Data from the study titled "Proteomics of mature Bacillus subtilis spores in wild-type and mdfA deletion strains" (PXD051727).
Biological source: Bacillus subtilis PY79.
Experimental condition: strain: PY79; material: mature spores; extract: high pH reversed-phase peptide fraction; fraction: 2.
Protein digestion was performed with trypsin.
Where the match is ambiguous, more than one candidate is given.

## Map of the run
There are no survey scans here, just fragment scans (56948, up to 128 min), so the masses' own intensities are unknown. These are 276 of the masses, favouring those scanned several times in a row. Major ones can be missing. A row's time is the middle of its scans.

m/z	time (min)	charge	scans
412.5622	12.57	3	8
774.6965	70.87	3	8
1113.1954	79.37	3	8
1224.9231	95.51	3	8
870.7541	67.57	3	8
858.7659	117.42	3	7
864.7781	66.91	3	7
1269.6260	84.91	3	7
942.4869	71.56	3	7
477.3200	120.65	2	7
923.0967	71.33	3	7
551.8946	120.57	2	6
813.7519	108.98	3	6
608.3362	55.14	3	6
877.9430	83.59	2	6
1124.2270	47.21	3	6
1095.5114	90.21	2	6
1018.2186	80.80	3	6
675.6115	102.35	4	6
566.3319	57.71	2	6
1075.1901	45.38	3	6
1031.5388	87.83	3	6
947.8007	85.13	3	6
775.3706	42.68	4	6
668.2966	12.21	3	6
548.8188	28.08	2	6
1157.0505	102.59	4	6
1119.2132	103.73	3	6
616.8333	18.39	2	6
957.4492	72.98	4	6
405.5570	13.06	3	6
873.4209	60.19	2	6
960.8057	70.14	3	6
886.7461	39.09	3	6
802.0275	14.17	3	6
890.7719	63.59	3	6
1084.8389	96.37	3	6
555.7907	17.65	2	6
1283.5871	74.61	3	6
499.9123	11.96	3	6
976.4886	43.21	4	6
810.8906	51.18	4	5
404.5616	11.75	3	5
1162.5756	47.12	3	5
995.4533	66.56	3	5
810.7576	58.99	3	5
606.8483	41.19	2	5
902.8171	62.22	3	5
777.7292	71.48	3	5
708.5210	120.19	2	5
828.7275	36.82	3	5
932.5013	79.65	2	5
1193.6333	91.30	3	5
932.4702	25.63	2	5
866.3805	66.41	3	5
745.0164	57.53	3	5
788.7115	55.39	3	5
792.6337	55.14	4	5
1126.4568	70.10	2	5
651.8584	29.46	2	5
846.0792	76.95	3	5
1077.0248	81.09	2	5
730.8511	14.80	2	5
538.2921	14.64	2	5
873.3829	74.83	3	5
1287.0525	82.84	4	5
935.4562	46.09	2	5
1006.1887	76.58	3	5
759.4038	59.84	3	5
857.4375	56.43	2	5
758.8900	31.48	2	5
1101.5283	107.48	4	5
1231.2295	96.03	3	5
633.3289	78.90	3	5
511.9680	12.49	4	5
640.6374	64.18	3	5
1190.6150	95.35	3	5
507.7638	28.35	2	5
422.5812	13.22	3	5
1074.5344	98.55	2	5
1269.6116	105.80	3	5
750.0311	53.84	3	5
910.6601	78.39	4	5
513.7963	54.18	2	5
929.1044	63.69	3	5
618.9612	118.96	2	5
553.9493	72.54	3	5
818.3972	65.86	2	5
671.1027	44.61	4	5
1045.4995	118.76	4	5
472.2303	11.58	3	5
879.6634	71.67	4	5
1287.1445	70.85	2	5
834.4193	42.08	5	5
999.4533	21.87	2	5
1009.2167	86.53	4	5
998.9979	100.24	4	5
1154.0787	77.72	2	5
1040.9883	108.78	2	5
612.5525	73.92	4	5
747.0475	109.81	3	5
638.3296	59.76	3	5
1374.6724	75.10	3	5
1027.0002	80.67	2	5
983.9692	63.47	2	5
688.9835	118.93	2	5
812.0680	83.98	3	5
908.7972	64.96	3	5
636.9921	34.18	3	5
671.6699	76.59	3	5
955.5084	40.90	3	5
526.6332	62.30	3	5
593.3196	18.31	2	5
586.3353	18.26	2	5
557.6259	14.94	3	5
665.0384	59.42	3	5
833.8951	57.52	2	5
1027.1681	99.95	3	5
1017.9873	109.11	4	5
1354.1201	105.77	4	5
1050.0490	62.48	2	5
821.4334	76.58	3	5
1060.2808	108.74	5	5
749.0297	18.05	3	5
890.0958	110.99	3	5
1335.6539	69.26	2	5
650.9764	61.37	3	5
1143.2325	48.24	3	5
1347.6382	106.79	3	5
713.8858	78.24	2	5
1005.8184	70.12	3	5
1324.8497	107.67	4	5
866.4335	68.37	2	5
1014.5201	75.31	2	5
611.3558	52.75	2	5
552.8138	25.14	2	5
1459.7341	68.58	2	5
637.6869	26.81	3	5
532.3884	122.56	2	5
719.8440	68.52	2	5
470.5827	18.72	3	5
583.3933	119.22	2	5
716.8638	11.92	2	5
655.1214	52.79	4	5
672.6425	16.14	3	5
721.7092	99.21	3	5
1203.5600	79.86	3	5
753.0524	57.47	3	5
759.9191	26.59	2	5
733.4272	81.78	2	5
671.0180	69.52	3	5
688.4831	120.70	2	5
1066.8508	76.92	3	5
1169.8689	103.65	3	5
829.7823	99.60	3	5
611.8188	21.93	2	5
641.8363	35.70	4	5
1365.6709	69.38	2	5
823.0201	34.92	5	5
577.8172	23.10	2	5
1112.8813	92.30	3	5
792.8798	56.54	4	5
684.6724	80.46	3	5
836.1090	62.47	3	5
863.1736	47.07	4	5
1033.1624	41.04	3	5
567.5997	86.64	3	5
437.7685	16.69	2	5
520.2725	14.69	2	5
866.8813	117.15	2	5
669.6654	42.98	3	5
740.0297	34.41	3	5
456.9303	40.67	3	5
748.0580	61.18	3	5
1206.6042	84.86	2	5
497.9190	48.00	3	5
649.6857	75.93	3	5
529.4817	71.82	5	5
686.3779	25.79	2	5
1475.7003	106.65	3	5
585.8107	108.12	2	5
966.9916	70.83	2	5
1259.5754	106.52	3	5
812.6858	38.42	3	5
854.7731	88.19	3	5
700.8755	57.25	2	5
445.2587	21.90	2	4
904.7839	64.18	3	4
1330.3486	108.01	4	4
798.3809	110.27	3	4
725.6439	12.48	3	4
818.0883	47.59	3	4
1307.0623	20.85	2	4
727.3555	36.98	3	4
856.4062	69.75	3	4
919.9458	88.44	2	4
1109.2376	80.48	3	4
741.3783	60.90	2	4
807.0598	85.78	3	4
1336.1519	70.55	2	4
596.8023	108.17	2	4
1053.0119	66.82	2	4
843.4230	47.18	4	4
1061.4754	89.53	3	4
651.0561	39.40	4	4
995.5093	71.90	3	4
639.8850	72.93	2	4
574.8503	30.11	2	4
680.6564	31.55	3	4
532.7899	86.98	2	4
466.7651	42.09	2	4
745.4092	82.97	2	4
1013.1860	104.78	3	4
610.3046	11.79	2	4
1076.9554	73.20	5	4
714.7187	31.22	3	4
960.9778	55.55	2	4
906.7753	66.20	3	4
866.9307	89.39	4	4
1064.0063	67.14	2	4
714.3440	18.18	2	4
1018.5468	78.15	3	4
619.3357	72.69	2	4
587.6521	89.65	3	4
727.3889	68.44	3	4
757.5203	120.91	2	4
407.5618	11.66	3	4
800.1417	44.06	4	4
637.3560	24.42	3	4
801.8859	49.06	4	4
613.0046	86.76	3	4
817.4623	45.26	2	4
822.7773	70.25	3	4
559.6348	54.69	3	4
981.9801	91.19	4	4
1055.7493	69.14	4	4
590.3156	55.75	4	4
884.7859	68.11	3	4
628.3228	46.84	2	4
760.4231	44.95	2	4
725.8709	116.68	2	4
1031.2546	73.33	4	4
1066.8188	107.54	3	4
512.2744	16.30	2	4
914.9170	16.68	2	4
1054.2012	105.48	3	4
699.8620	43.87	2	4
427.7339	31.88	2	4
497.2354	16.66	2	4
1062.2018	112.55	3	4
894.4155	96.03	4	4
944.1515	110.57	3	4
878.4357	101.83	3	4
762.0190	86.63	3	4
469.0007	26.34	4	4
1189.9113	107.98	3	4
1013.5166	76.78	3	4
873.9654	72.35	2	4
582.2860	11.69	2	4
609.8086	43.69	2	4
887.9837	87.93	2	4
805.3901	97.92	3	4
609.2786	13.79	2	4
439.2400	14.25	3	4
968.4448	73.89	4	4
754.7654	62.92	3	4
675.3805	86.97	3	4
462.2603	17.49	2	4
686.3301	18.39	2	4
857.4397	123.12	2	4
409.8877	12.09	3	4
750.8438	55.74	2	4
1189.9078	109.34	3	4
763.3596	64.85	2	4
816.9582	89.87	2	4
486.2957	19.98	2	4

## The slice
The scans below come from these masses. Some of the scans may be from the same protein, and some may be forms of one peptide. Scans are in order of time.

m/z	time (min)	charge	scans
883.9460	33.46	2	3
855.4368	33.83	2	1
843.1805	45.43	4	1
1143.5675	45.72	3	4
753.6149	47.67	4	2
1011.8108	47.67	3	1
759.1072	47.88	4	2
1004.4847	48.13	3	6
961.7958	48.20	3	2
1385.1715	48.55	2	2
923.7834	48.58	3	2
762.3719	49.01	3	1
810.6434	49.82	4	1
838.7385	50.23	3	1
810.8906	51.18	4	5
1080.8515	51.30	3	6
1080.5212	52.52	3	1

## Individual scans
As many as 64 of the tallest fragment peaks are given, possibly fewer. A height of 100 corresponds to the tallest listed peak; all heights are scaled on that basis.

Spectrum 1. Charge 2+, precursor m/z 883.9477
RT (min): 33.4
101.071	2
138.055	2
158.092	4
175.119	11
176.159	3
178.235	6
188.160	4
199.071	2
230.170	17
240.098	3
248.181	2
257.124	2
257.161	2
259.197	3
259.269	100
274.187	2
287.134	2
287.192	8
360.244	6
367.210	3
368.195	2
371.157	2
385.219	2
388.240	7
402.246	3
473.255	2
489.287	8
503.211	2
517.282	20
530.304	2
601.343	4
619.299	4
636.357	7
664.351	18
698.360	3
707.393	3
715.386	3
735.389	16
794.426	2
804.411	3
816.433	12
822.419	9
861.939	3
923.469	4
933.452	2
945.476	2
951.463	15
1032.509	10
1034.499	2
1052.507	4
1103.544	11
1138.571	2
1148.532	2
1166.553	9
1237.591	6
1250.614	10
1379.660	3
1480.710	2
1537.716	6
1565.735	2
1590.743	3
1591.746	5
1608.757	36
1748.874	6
Peaks accounted for: 101.071: imm(Q), 158.092: y1-NH3, 175.119: y1, 230.170: cleaved tag, 257.124: internal QQ, 257.161: y2-NH3, 259.197: a1, 274.187: y2, 287.134: internal TNA, 287.192: b1, 360.244: a2, 385.219: y3-NH3, 388.240: b2, 402.246: y3, 489.287: a3, 517.282: b3, 530.304: y4, 601.343: y5, 636.357: a4, 664.351: b4, 698.360: y6-NH3, 707.393: a5, 715.386: y6, 735.389: b5, 794.426: a6, 804.411: b6-H2O, 816.433: y7, 822.419: b6, 923.469: a7, 933.452: b7-H2O, 945.476: y8, 951.463: b7, 1032.509: y9, 1034.499: b8-H2O, 1052.507: b8, 1103.544: y10, 1166.553: b9, 1237.591: b10, 1250.614: y11, 1379.660: y12, 1480.710: y13
Likeliest peptide: (+229.16)-GTEFASETNAQQVR
Conf.: high, 99%

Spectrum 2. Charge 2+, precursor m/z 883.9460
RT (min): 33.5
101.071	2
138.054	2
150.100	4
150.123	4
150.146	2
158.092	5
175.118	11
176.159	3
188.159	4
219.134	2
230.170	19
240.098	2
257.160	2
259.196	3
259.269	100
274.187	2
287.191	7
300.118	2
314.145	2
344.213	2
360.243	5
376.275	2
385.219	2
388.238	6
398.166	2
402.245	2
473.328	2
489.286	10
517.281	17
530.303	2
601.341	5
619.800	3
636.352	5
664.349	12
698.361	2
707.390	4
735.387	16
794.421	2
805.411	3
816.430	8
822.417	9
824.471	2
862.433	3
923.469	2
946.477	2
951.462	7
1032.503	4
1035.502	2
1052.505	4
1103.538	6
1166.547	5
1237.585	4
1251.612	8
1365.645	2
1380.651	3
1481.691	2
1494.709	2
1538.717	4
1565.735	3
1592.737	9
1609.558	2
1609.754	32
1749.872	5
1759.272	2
Same precursor as scan 1 and at about the same time. Shared peaks include scan 1's y1, y2, y3, y4, y5, y7, y9 and y10.
Peaks accounted for: 101.071: imm(Q), 158.092: y1-NH3, 175.118: y1, 230.170: cleaved tag, 257.160: y2-NH3, 259.196: a1, 274.187: y2, 287.191: b1, 314.145: internal NAQ, 360.243: a2, 385.219: y3-NH3, 388.238: b2, 402.245: y3, 489.286: a3, 517.281: b3, 530.303: y4, 601.341: y5, 636.352: a4, 664.349: b4, 698.361: y6-NH3, 707.390: a5, 735.387: b5, 794.421: a6, 816.430: y7, 822.417: b6, 923.469: a7, 951.462: b7, 1032.503: y9, 1052.505: b8, 1103.538: y10, 1166.547: b9, 1237.585: b10, 1365.645: b11
Likeliest peptide: (+229.16)-GTEFASETNAQQVR
Conf.: high, 99%

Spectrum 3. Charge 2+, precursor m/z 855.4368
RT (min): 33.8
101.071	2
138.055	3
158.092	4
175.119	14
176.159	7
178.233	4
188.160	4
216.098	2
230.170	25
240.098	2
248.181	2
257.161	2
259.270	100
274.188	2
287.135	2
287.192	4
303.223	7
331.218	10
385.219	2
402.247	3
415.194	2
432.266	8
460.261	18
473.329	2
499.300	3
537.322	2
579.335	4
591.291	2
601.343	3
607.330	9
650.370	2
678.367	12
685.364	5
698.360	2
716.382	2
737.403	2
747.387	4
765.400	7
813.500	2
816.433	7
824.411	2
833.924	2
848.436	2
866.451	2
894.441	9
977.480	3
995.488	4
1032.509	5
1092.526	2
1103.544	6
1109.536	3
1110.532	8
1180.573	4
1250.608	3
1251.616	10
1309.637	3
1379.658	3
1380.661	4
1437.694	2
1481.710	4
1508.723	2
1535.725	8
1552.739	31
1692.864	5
Relative to scan 2, this peptide measures about 57.02 Da lighter. Shared peaks include scan 2's y1, y2, y3, y5, y7, y9 and y10. Shifted by that mass: scan 2's b2 to 331.218 (b1 here), b3 to 460.261 (b2 here), b4 to 607.330 (b3 here), b5 to 678.367 (b4 here), b6 to 765.400 (b5 here).
Peaks accounted for: 101.071: imm(Q), 158.092: y1-NH3, 175.119: y1, 230.170: cleaved tag, 257.161: y2-NH3, 274.188: y2, 287.135: internal TNA, 303.223: a1, 331.218: b1, 385.219: y3-NH3, 402.247: y3, 415.194: internal TNAQ, 432.266: a2, 460.261: b2, 579.335: a3, 601.343: y5, 607.330: b3, 650.370: a4, 678.367: b4, 698.360: y6-NH3, 737.403: a5, 747.387: b5-H2O, 765.400: b5, 816.433: y7, 866.451: a6, 894.441: b6, 977.480: b7-H2O, 995.488: b7, 1032.509: y9, 1103.544: y10, 1109.536: b8, 1180.573: b9, 1250.608: y11, 1379.658: y12, 1380.661: y12 isotope
Likeliest peptide: (+229.16)-TEFASETNAQQVR
Conf.: high, 99%

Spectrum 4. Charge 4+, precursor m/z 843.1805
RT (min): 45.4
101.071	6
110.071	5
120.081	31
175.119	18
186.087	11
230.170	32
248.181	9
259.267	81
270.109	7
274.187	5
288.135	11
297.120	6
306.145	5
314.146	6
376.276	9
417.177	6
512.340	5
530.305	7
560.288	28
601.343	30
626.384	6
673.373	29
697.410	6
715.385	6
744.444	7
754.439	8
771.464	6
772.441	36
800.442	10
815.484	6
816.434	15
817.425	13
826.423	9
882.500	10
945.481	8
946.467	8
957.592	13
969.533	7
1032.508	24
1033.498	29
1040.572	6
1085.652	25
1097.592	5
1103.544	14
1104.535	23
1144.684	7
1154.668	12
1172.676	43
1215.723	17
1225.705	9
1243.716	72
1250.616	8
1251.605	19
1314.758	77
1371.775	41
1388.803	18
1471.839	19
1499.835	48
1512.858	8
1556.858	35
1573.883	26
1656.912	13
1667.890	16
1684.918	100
Peaks accounted for: 101.071: imm(Q), 120.081: imm(F), 175.119: y1, 186.087: internal GQ, 230.170: cleaved tag, 274.187: y2, 288.135: internal FGT-H2O, 306.145: internal FGT, 314.146: internal QGQ, 530.305: y4, 601.343: y5, 715.385: y6, 816.434: y7, 945.481: y8, 957.592: b4, 1032.508: y9, 1085.652: b5, 1103.544: y10, 1144.684: a6, 1154.668: b6-H2O, 1172.676: b6, 1215.723: a7, 1225.705: b7-H2O, 1243.716: b7, 1250.616: y11, 1314.758: b8, 1371.775: b9, 1471.839: a10, 1499.835: b10, 1556.858: b11, 1656.912: a12, 1667.890: b12-NH3, 1684.918: b12
Likeliest peptide: (+229.16)-K(+229.16)QNQQSAAGQGQFGTEFASETNAQQVR as its M+1 isotope
Conf.: fairly high, 85%
Competing matches: something unlisted (very low, 15%)

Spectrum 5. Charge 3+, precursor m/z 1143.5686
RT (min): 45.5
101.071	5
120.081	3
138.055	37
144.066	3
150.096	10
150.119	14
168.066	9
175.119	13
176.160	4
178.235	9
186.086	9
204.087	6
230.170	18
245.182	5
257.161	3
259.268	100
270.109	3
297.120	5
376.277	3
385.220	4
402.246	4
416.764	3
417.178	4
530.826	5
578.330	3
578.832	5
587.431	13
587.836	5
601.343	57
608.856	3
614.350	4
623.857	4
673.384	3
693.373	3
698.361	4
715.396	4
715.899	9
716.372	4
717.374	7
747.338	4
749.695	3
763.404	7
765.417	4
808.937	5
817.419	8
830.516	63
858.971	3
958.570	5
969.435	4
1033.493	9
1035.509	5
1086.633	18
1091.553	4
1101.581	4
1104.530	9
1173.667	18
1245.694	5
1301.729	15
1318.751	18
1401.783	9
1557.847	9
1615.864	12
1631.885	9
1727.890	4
Peaks accounted for: 101.071: imm(Q), 120.081: imm(F), 175.119: y1, 186.086: internal GQ, 230.170: cleaved tag, 257.161: y2-NH3, 385.220: y3-NH3, 402.246: y3, 578.330: b6-H2O++, 578.832: b6-H2O++ isotope, 587.431: b1, 601.343: y5, 698.361: y6-H2O, 715.396: b9++, 715.899: b9++ isotope, 716.372: y6, 717.374: y6 isotope, 817.419: y7, 830.516: b3, 958.570: b4, 1033.493: y9, 1086.633: b5, 1104.530: y10, 1173.667: b6, 1301.729: b8, 1557.847: b10
Likeliest peptide: (+229.16)-K(+229.16)Q(+0.98)NQQSAGQQGQFGTEFASETDAQQVR as its M+1 isotope
Conf.: medium, 70%
Competing matches: (+229.16)-K(+229.16)QN(+0.98)QQSAGQQGQ(+0.98)FGTEFASETDAQQVR (very low, 10%); something unlisted (very low, 20%)

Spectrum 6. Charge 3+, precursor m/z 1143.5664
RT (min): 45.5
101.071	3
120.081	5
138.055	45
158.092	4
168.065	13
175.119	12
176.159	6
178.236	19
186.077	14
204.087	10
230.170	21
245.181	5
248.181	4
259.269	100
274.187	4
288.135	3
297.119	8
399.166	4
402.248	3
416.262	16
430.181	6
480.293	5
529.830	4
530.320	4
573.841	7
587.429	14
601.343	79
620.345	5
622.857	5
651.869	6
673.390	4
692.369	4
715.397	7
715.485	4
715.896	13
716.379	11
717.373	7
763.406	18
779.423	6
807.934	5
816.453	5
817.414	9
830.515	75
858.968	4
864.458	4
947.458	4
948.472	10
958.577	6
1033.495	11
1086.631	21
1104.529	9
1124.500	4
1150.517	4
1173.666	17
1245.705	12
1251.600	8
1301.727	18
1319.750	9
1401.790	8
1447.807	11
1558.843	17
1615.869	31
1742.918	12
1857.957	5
Peaks accounted for: 101.071: imm(Q), 120.081: imm(F), 158.092: y1-NH3, 175.119: y1, 230.170: cleaved tag, 274.187: y2, 402.248: y3, 587.429: b1, 601.343: y5, 622.857: b7++, 715.397: b9++, 715.485: b2, 715.896: b9++ isotope, 716.379: y6, 779.423: b10++, 807.934: b11++, 817.414: y7, 830.515: b3, 958.577: b4, 1033.495: y9, 1086.631: b5, 1104.529: y10, 1173.666: b6, 1251.600: y11, 1301.727: b8, 1742.918: b12
Likeliest peptide: (+229.16)-K(+229.16)QN(+0.98)QQSAGQQGQFGTEFASETDAQQVR as its M+1 isotope
Conf.: fairly high, 90%

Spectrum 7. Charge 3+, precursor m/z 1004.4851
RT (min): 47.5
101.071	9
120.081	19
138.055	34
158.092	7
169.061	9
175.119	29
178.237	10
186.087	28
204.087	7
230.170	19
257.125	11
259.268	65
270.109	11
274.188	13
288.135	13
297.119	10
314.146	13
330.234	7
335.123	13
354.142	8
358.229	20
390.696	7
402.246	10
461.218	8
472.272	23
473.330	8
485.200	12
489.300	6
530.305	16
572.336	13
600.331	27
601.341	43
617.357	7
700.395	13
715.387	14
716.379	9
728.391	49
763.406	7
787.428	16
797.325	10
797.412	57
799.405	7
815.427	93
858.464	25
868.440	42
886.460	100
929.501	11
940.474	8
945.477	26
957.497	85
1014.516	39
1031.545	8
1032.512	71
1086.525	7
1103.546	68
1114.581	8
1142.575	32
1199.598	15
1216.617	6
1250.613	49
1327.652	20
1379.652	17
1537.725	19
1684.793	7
Against scan 1, this peptide measures about 1244.55 Da heavier. Recurring here: scan 1's y4, y5, y6, y8, y9, y10, y11 and y12.
Peaks accounted for: 101.071: imm(Q), 120.081: imm(F), 158.092: y1-NH3, 175.119: y1, 186.087: internal GQ, 230.170: cleaved tag, 257.125: internal QQ, 274.188: y2, 314.146: internal QGQ, 330.234: a1, 358.229: b1, 402.246: y3, 461.218: internal QGQF, 472.272: b2, 530.305: y4, 572.336: a3, 600.331: b3, 601.341: y5, 700.395: a4, 715.387: y6, 728.391: b4, 787.428: a5, 797.412: b5-H2O, 799.405: y7-NH3, 815.427: b5, 858.464: a6, 886.460: b6, 929.501: a7, 940.474: b7-NH3, 945.477: y8, 957.497: b7, 1014.516: b8, 1032.512: y9, 1086.525: y10-NH3, 1103.546: y10, 1114.581: a9, 1142.575: b9, 1199.598: b10, 1250.613: y11, 1327.652: b11, 1379.652: y12, 1537.725: y14, 1684.793: y15
Likeliest peptide: (+229.16)-QNQQSAAGQGQFGTEFASETNAQQVR
Conf.: high, 99%

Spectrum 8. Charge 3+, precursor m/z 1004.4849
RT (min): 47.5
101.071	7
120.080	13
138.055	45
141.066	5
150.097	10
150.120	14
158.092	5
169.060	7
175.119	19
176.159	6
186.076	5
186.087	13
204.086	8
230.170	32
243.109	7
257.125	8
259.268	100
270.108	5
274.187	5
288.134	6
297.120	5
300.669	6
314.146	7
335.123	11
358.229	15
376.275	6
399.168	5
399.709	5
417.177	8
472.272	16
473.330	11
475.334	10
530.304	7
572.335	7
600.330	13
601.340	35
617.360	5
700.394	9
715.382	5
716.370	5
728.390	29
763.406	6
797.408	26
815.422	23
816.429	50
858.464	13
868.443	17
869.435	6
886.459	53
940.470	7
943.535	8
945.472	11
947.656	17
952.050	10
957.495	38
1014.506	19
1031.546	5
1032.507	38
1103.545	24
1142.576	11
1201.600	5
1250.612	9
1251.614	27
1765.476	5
The same precursor as scan 7 and at about the same time. Shared peaks include scan 7's y2, y4, y5, y6, y8, y9, y10 and y11.
Peaks accounted for: 101.071: imm(Q), 120.080: imm(F), 158.092: y1-NH3, 175.119: y1, 186.087: internal GQ, 230.170: cleaved tag, 243.109: internal NQ, 257.125: internal QQ, 274.187: y2, 314.146: internal QGQ, 358.229: b1, 472.272: b2, 530.304: y4, 572.335: a3, 600.330: b3, 601.340: y5, 700.394: a4, 715.382: y6, 728.390: b4, 797.408: b5-H2O, 815.422: b5, 816.429: y7, 858.464: a6, 868.443: b6-H2O, 869.435: b6-NH3, 886.459: b6, 940.470: b7-NH3, 945.472: y8, 957.495: b7, 1032.507: y9, 1103.545: y10, 1142.576: b9, 1250.612: y11
Likeliest peptide: (+229.16)-QNQQSAAGQGQFGTEFASETNAQQVR
Conf.: high, 99%

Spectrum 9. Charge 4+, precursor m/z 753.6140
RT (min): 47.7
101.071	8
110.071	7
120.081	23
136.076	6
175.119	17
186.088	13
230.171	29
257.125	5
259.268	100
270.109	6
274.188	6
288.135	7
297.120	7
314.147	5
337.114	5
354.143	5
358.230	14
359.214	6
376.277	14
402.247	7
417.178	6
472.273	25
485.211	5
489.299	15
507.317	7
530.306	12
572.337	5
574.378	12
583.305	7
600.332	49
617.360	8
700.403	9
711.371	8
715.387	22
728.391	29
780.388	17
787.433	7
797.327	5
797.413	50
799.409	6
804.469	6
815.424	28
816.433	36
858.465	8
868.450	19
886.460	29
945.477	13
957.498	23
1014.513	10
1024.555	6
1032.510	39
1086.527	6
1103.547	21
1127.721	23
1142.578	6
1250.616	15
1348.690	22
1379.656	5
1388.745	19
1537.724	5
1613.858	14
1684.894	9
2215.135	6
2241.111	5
Same neutral mass as scan 8, in a different charge state and at about the same time. Shared peaks include scan 8's y2, y4, y6, y7, y8, y9, y10 and y11.
Peaks accounted for: 101.071: imm(Q), 120.081: imm(F), 175.119: y1, 186.088: internal GQ, 230.171: cleaved tag, 257.125: internal QQ, 274.188: y2, 314.147: internal QGQ, 358.230: b1, 402.247: y3, 472.273: b2, 530.306: y4, 572.337: a3, 583.305: b3-NH3, 600.332: b3, 711.371: b4-NH3, 715.387: y6, 728.391: b4, 787.433: a5, 797.413: b5-H2O, 799.409: y7-NH3, 815.424: b5, 816.433: y7, 858.465: a6, 868.450: b6-H2O, 886.460: b6, 945.477: y8, 957.498: b7, 1014.513: b8, 1032.510: y9, 1086.527: y10-NH3, 1103.547: y10, 1142.578: b9, 1250.616: y11, 1379.656: y12, 1537.724: y14
Likeliest peptide: (+229.16)-QNQQSAAGQGQFGTEFASETNAQQVR
Conf.: high, 99%
Apparently also in the isolation window: (+229.16)-SQEEQK(+229.16)AEPQAVEETVEHEPPK(+229.16)AEK(+229.16)/5 at m/z 753.61, with 376.277: y1, 1127.721: y6, 1388.745: b8, 1613.858: b10, 1684.894: b11

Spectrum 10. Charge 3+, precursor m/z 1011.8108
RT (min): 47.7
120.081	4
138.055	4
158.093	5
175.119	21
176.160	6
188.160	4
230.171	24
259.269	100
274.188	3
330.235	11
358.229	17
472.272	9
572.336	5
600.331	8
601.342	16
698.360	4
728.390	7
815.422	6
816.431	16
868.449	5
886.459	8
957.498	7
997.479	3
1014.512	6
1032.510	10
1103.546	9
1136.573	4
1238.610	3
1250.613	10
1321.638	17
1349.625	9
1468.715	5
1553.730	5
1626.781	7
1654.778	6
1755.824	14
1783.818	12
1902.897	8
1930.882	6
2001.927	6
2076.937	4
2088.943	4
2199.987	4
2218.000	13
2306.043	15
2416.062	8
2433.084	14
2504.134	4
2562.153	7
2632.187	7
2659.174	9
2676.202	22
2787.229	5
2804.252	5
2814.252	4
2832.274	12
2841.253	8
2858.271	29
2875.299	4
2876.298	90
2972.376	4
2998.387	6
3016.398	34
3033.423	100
Peaks accounted for: none made
Likeliest peptide: no confident match

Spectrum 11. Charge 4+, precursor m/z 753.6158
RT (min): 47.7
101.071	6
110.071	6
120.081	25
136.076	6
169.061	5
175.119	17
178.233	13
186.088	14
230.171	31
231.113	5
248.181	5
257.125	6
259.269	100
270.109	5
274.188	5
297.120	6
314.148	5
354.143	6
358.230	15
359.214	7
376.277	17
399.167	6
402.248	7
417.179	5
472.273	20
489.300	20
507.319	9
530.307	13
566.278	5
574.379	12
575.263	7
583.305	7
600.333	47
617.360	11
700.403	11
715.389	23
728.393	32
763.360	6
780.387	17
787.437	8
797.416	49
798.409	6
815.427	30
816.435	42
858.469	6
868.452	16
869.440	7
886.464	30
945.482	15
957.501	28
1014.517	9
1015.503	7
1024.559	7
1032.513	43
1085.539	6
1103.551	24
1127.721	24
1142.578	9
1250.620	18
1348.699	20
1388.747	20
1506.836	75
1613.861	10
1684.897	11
Same neutral mass as scan 7, in a different charge state and at about the same time. The peaks in common include that scan's y2, y3, y4, y6, y8, y9, y10 and y11.
Peaks accounted for: 101.071: imm(Q), 120.081: imm(F), 175.119: y1, 186.088: internal GQ, 230.171: cleaved tag, 257.125: internal QQ, 274.188: y2, 314.148: internal QGQ, 358.230: b1, 402.248: y3, 472.273: b2, 530.307: y4, 583.305: b3-NH3, 600.333: b3, 715.389: y6, 728.393: b4, 797.416: b5-H2O, 815.427: b5, 816.435: y7, 858.469: a6, 868.452: b6-H2O, 869.440: b6-NH3, 886.464: b6, 945.482: y8, 957.501: b7, 1014.517: b8, 1032.513: y9, 1085.539: y10-H2O, 1103.551: y10, 1142.578: b9, 1250.620: y11
Likeliest peptide: (+229.16)-QNQQSAAGQGQFGTEFASETNAQQVR
Conf.: high, 99%
Apparently also in the isolation window: (+229.16)-SQEEQK(+229.16)AEPQAVEETVEHEPPK(+229.16)AEK(+229.16)/5 at m/z 753.61, with 376.277: y1, 1127.721: y6, 1388.747: b8, 1613.861: b10, 1684.897: b11

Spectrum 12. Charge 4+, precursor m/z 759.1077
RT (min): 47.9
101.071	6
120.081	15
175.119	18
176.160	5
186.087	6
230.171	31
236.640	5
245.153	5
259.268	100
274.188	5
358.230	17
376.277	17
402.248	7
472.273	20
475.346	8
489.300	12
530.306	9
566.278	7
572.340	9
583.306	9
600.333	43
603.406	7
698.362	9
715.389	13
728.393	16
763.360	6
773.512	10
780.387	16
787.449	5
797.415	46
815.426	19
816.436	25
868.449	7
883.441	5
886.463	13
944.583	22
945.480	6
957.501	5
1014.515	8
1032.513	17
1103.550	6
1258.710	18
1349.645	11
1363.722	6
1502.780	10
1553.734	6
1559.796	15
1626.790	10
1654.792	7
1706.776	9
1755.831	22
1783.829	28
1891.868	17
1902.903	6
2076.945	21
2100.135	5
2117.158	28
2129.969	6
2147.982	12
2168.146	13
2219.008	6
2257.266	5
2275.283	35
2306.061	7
Peaks accounted for: none made
Likeliest peptide: no peptide assigned

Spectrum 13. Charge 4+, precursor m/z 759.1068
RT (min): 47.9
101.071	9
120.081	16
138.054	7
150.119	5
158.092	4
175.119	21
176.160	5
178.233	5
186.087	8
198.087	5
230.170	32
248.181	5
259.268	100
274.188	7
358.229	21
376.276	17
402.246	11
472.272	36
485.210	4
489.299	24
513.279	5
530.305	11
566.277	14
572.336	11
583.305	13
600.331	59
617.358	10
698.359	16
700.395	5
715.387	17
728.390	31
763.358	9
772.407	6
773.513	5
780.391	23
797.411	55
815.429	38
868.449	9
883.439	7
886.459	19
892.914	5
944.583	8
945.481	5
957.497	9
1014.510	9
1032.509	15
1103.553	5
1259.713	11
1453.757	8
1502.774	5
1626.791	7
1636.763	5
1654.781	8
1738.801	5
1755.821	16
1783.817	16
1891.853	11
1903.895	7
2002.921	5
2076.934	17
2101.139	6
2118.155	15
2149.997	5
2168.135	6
Relative to scan 11, the neutral mass is about 21.96 Da heavier. Recurring here: that scan's y1, y2, y3, y4, y6, y8, y9 and y10.
Peaks accounted for: 101.071: imm(Q), 120.081: imm(F), 158.092: y1-NH3, 175.119: y1, 186.087: internal GQ, 230.170: cleaved tag, 274.188: y2, 358.229: b1, 402.246: y3, 472.272: b2, 513.279: y4-NH3, 530.305: y4, 572.336: a3, 583.305: b3-NH3, 600.331: b3, 698.359: y6-NH3, 700.395: a4, 715.387: y6, 728.390: b4, 797.411: b5-H2O, 815.429: b5, 868.449: b6-H2O, 886.459: b6, 945.481: y8, 957.497: b7, 1014.510: b8, 1032.509: y9, 1103.553: y10, 1755.821: a15, 1783.817: b15, 1891.853: y17, 2076.934: y19
Likeliest peptide: (+229.16)-QNQQSAAGQGQFGTEFASETNAQQVR plus a sodium ion in place of a proton (+21.982 Da), site not determined
Conf.: fairly high, 90%

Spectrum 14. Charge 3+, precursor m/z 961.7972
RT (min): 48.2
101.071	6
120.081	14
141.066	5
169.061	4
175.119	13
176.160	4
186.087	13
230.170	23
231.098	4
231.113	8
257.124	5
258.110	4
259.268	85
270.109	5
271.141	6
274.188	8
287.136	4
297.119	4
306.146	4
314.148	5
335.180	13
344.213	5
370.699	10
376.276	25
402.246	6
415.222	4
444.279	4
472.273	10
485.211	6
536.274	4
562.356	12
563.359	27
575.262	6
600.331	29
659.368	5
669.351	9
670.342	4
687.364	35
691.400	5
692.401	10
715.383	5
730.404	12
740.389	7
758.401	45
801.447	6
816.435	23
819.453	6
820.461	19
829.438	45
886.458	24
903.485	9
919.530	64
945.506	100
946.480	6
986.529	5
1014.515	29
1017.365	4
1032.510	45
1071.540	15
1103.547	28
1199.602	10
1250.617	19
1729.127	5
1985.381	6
Relative to scan 9, the neutral mass is about 128.06 Da lighter. Recurring here: scan 9's y1, y2, y3, y6, y7, y9, y10 and y11. Shifted by that mass: that scan's b2 to 344.213 (b1 here), b3 to 472.273 (b2 here), b4 to 600.331 (b3 here), b5 to 687.364 (b4 here), b6 to 758.401 (b5 here).
Peaks accounted for: 101.071: imm(Q), 120.081: imm(F), 175.119: y1, 186.087: internal GQ, 230.170: cleaved tag, 231.098: internal TE, 257.124: internal QQ, 274.188: y2, 287.136: internal QSA, 306.146: internal FGT, 314.148: internal QGQ, 344.213: b1, 402.246: y3, 444.279: a2, 472.273: b2, 600.331: b3, 659.368: a4, 669.351: b4-H2O, 670.342: b4-NH3, 687.364: b4, 715.383: y6, 730.404: a5, 740.389: b5-H2O, 758.401: b5, 801.447: a6, 816.435: y7, 829.438: b6, 886.458: b7, 986.529: a8, 1014.515: b8, 1032.510: y9, 1071.540: b9, 1103.547: y10, 1199.602: b10, 1250.617: y11
Likeliest peptide: (+229.16)-NQQSAAGQGQFGTEFASETNAQQVR
Conf.: high, 99%

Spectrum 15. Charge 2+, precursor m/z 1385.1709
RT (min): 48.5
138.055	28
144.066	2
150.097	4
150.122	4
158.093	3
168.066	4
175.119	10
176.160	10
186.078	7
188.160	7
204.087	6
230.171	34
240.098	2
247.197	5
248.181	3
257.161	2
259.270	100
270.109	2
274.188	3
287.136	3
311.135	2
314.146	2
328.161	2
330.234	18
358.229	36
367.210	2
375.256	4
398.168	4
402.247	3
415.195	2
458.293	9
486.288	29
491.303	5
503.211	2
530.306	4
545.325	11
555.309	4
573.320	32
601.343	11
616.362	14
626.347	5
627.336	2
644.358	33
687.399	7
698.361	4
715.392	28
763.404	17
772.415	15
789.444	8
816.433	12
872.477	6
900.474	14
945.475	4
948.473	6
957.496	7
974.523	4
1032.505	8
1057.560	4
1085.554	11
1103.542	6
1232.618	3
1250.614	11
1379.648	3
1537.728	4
Relative to scan 14, this peptide measures about 114.04 Da lighter. Shared peaks include that scan's y1, y2, y3, y7, y9, y10 and y11. Moved by the same mass: scan 14's b2 to 358.229 (b1 here), b3 to 486.288 (b2 here), b4 to 573.320 (b3 here), b5 to 644.358 (b4 here), b6 to 715.392 (b5 here).
Peaks accounted for: 158.093: y1-NH3, 175.119: y1, 230.171: cleaved tag, 257.161: y2-NH3, 274.188: y2, 287.136: internal QSA, 314.146: internal QGQ, 328.161: internal AQQ, 330.234: a1, 358.229: b1, 402.247: y3, 415.195: internal TNAQ, 458.293: a2, 486.288: b2, 530.306: y4, 545.325: a3, 555.309: b3-H2O, 573.320: b3, 601.343: y5, 616.362: a4, 626.347: b4-H2O, 627.336: b4-NH3, 644.358: b4, 687.399: a5, 698.361: b5-NH3, 715.392: b5, 772.415: b6, 816.433: y7, 872.477: a7, 900.474: b7, 945.475: y8, 957.496: b8, 1032.505: y9, 1057.560: a9, 1085.554: b9, 1103.542: y10, 1232.618: b10, 1250.614: y11, 1379.648: y12, 1537.728: y14
Likeliest peptide: (+229.16)-QQSAAGQGQFGTEFASETNAQQVR
Conf.: high, 99%

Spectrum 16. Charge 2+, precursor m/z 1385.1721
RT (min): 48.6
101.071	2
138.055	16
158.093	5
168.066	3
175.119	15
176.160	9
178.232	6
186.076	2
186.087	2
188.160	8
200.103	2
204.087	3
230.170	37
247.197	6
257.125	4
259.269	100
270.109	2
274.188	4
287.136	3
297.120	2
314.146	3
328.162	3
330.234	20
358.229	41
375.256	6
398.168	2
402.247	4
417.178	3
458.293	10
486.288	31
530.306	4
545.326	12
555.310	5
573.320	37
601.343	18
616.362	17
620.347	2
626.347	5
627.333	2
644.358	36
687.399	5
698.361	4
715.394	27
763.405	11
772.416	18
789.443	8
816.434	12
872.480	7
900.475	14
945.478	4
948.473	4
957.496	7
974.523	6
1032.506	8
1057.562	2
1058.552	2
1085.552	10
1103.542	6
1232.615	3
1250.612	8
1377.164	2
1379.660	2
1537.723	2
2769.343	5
The same precursor as scan 15 and at about the same time. Recurring here: that scan's y5, y7, y8, y9, y10, y11, y12 and y14.
Peaks accounted for: 101.071: imm(Q), 158.093: y1-NH3, 175.119: y1, 186.087: internal GQ, 200.103: internal AQ, 230.170: cleaved tag, 257.125: internal QQ, 274.188: y2, 287.136: internal QSA, 314.146: internal QGQ, 328.162: internal AQQ, 330.234: a1, 358.229: b1, 402.247: y3, 458.293: a2, 486.288: b2, 530.306: y4, 545.326: a3, 555.310: b3-H2O, 573.320: b3, 601.343: y5, 616.362: a4, 626.347: b4-H2O, 627.333: b4-NH3, 644.358: b4, 687.399: a5, 715.394: b5, 772.416: b6, 816.434: y7, 872.480: a7, 900.475: b7, 945.478: y8, 957.496: b8, 1032.506: y9, 1057.562: a9, 1085.552: b9, 1103.542: y10, 1232.615: b10, 1250.612: y11, 1379.660: y12, 1537.723: y14, 2769.343: p
Likeliest peptide: (+229.16)-QQSAAGQGQFGTEFASETNAQQVR
Conf.: high, 99%

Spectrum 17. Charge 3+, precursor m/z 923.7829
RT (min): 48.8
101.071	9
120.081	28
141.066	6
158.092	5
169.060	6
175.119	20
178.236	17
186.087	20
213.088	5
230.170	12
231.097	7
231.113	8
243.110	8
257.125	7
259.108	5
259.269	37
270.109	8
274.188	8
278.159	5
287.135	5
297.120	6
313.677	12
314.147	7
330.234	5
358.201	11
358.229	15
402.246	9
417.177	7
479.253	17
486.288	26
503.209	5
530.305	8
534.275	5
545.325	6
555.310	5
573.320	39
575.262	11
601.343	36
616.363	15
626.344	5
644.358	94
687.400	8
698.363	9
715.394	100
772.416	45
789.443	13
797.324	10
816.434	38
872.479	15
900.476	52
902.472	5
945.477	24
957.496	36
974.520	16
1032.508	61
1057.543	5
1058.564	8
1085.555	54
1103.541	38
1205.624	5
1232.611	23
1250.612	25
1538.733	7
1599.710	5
The same neutral mass as scan 15, at another charge and at about the same time. Shared peaks include that scan's y3, y4, y5, y7, y8, y9, y10 and y11.
Peaks accounted for: 101.071: imm(Q), 120.081: imm(F), 158.092: y1-NH3, 175.119: y1, 186.087: internal GQ, 213.088: internal TE-H2O, 230.170: cleaved tag, 231.097: internal TE, 243.110: internal GQG, 257.125: internal QQ, 274.188: y2, 287.135: internal QSA, 314.147: internal QGQ, 330.234: a1, 358.229: b1, 402.246: y3, 486.288: b2, 530.305: y4, 545.325: a3, 555.310: b3-H2O, 573.320: b3, 601.343: y5, 616.363: a4, 626.344: b4-H2O, 644.358: b4, 687.400: a5, 698.363: b5-NH3, 715.394: b5, 772.416: b6, 816.434: y7, 872.479: a7, 900.476: b7, 945.477: y8, 957.496: b8, 1032.508: y9, 1085.555: b9, 1103.541: y10, 1250.612: y11
Likeliest peptide: (+229.16)-QQSAAGQGQFGTEFASETNAQQVR
Conf.: high, 98%

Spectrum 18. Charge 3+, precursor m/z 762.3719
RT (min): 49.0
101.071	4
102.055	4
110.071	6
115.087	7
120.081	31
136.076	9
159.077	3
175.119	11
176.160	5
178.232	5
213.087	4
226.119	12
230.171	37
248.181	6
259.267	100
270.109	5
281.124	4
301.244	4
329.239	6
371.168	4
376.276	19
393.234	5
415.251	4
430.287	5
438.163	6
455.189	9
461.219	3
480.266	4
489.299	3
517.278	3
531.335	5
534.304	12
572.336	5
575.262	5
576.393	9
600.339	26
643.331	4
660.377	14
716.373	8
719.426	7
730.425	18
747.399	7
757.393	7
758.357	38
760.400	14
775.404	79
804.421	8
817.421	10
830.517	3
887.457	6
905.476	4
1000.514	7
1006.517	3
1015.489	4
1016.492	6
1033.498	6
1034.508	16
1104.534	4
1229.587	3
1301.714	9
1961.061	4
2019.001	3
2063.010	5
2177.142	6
Peaks accounted for: 101.071: imm(Q), 102.055: imm(E), 120.081: imm(F), 175.119: y1, 230.171: cleaved tag, 415.251: b2, 461.219: internal QGQF, 572.336: a4, 600.339: b4, 716.373: y6, 747.399: b5, 804.421: b6, 817.421: y7, 887.457: b7-H2O, 905.476: b7, 1006.517: a8, 1015.489: y9-H2O, 1016.492: b8-H2O, 1033.498: y9, 1034.508: b8, 1104.534: y10
Likeliest peptide: (+229.16)-GQGQFGTEFASETDAQQVR
Conf.: high, 99%

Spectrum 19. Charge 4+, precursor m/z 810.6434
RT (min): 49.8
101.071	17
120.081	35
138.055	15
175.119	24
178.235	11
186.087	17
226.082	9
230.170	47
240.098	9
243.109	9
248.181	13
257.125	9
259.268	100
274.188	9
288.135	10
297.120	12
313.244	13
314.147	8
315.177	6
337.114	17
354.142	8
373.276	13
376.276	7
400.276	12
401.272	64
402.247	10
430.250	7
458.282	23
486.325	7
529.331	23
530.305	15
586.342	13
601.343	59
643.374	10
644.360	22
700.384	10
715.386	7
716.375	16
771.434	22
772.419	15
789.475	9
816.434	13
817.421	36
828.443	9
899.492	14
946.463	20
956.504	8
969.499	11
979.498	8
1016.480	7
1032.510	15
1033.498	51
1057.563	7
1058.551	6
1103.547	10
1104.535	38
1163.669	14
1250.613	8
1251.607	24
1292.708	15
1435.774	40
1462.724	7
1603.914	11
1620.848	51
Against scan 11, this peptide measures about 228.11 Da heavier. The peaks in common include that scan's y2, y3, y4, y6, y7, y9, y10 and y11. Shifted by that mass: that scan's b1 to 586.342 (b2 here), b2 to 700.384 (b3 here), b3 to 828.443 (b4 here), b4 to 956.504 (b5 here).
Peaks accounted for: 101.071: imm(Q), 120.081: imm(F), 175.119: y1, 230.170: cleaved tag, 243.109: internal GQG, 257.125: internal AGQ, 274.188: y2, 314.147: internal QGQ, 402.247: y3, 458.282: b1, 530.305: y4, 586.342: b2, 601.343: y5, 700.384: b3, 715.386: y6, 816.434: y7, 828.443: b4, 956.504: b5, 1032.510: y9, 1103.547: y10, 1104.535: b18++, 1250.613: y11
Likeliest peptide: (+229.16)-K(+100.02)QNQQSAAGQGQFGTEFASETNAQQVR
Conf.: fairly high, 90%

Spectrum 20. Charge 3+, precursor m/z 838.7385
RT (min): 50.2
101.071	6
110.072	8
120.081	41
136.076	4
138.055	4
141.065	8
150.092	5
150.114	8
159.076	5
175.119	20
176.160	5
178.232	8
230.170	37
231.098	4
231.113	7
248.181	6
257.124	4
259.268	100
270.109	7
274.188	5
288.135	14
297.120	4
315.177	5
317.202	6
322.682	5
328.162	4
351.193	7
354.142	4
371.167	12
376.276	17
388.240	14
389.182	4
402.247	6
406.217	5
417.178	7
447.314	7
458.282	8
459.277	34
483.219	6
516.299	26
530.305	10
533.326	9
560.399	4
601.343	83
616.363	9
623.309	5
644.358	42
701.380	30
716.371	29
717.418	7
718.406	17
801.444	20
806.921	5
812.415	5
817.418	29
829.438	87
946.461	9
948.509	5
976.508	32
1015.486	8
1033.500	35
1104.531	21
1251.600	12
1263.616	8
Compared with scan 18, this peptide measures about 229.10 Da heavier. The peaks in common include that scan's y1, y6, y7, y9 and y10. Moved by the same mass: that scan's b2 to 644.358 (b5 here), b4 to 829.438 (b7 here), b5 to 976.508 (b8 here), b8 to 1263.616 (b11 here).
Peaks accounted for: 101.071: imm(Q), 120.081: imm(F), 141.065: internal GT-H2O, 159.076: internal GT, 175.119: y1, 230.170: cleaved tag, 231.098: internal TE, 257.124: internal QQ, 274.188: y2, 317.202: b1, 328.162: internal AQQ, 371.167: internal GQGQ, 388.240: b2, 402.247: y3, 459.277: b3, 516.299: b4, 530.305: y4, 601.343: y5, 616.363: a5, 644.358: b5, 701.380: b6, 716.371: y6, 801.444: a7, 812.415: b7-NH3, 817.418: y7, 829.438: b7, 946.461: y8, 948.509: a8, 976.508: b8, 1015.486: y9-H2O, 1033.500: y9, 1104.531: y10, 1251.600: y11, 1263.616: b11
Likeliest peptide: (+229.16)-SAAGQGQFGTEFASETDAQQVR
Conf.: high, 99%

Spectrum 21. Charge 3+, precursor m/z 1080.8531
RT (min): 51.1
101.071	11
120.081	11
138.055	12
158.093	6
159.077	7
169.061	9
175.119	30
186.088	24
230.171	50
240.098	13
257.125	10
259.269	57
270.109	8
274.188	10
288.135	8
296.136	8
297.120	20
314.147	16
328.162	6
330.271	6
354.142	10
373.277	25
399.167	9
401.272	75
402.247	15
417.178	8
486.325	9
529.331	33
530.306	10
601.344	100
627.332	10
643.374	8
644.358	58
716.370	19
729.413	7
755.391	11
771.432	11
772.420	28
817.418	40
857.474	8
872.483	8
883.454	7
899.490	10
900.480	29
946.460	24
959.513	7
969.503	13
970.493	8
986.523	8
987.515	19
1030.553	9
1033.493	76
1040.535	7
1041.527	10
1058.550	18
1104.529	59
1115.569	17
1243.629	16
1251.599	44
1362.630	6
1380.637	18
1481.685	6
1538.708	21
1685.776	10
Peaks accounted for: none made
Likeliest peptide: unknown

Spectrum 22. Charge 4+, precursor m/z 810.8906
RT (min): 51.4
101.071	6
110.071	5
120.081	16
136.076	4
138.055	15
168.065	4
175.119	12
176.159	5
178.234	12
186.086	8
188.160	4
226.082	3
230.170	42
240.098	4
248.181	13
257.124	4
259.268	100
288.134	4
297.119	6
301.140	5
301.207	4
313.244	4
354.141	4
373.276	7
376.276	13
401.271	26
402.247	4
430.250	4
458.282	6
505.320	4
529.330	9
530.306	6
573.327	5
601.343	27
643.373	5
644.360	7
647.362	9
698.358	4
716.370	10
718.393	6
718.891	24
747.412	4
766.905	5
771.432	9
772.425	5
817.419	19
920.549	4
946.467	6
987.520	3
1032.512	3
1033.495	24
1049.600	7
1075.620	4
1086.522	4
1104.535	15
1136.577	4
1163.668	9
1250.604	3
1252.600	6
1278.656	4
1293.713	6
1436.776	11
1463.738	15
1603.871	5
Peaks accounted for: 101.071: imm(Q), 120.081: imm(F), 175.119: y1, 230.170: cleaved tag, 257.124: internal AGQ, 402.247: y3, 458.282: b1, 530.306: y4, 601.343: y5, 698.358: y6-H2O, 716.370: y6, 817.419: y7, 946.467: y8, 1033.495: y9, 1086.522: y10-H2O, 1104.535: y10
Likeliest peptide: (+229.16)-K(+100.02)QNQQSAAGQGQFGTEFASETDAQQVR
Conf.: low, 40%
Competing matches: something unlisted (low, 60%)

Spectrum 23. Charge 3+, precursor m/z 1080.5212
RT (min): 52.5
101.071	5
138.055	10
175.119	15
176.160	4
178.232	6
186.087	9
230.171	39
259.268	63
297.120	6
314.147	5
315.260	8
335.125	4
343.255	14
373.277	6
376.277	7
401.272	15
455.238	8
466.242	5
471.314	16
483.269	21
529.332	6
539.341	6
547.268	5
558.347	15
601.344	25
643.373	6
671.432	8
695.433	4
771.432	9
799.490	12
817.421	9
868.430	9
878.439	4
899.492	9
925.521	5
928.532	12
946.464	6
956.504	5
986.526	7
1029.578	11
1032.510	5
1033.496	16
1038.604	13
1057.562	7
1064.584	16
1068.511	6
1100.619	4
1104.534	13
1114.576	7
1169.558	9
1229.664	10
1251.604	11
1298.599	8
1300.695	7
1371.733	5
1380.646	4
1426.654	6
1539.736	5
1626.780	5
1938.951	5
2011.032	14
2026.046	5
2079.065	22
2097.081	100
Peaks accounted for: 101.071: imm(Q), 175.119: y1, 230.171: cleaved tag, 558.347: a2, 601.344: y5, 956.504: b5, 1032.510: y9, 1104.534: b18++, 1114.576: b7
Likeliest peptide: (+229.16)-K(+100.02)QNQQSAAGQGQFGTEFASETNAQQVR
Conf.: low, 40%
Competing matches: something unlisted (low, 60%)

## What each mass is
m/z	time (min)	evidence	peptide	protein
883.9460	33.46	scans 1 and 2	(+229.16)-GTEFASETNAQQVR	sspE
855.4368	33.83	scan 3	(+229.16)-TEFASETNAQQVR	sspE
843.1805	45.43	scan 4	(+229.16)-K(+229.16)QNQQSAAGQGQFGTEFASETNAQQVR as its M+1 isotope	sspE
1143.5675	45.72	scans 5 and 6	(+229.16)-K(+229.16)QN(+0.98)QQSAGQQGQFGTEFASETDAQQVR as its M+1 isotope	sspE
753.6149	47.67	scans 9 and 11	(+229.16)-QNQQSAAGQGQFGTEFASETNAQQVR	sspE
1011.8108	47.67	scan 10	not assigned	-
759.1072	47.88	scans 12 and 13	(+229.16)-QNQQSAAGQGQFGTEFASETNAQQVR with a sodium ion in place of a proton (+21.982 Da); the site is not settled	sspE
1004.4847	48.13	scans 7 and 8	(+229.16)-QNQQSAAGQGQFGTEFASETNAQQVR	sspE
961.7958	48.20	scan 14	(+229.16)-NQQSAAGQGQFGTEFASETNAQQVR	sspE
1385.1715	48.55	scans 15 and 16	(+229.16)-QQSAAGQGQFGTEFASETNAQQVR	sspE
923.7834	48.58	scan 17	(+229.16)-QQSAAGQGQFGTEFASETNAQQVR	sspE
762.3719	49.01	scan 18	(+229.16)-GQGQFGTEFASETDAQQVR	sspE (or a close relative)
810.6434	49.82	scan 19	(+229.16)-K(+100.02)QNQQSAAGQGQFGTEFASETNAQQVR	sspE
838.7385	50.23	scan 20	(+229.16)-SAAGQGQFGTEFASETDAQQVR	sspE (or a close relative)
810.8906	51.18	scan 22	(+229.16)-K(+100.02)QNQQSAAGQGQFGTEFASETDAQQVR (only a guess)	sspE (or a close relative), if the peptide is right
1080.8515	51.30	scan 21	not assigned	-
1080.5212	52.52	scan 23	(+229.16)-K(+100.02)QNQQSAAGQGQFGTEFASETNAQQVR (only a guess)	sspE, if the peptide is right

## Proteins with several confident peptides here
- Scans 1, 2, 3, 4, 5, 6, 7, 8, 9, 11, 13, 14, 15, 16, 17, 18, 19 and 20: 9 peptides of Small, acid-soluble spore protein gamma-type (sspE, P07784). These scans cover residues 17-70 of its 84 residues. 2 of the peptides could also come from a close relative. Scans 22 and 23 may belong here too.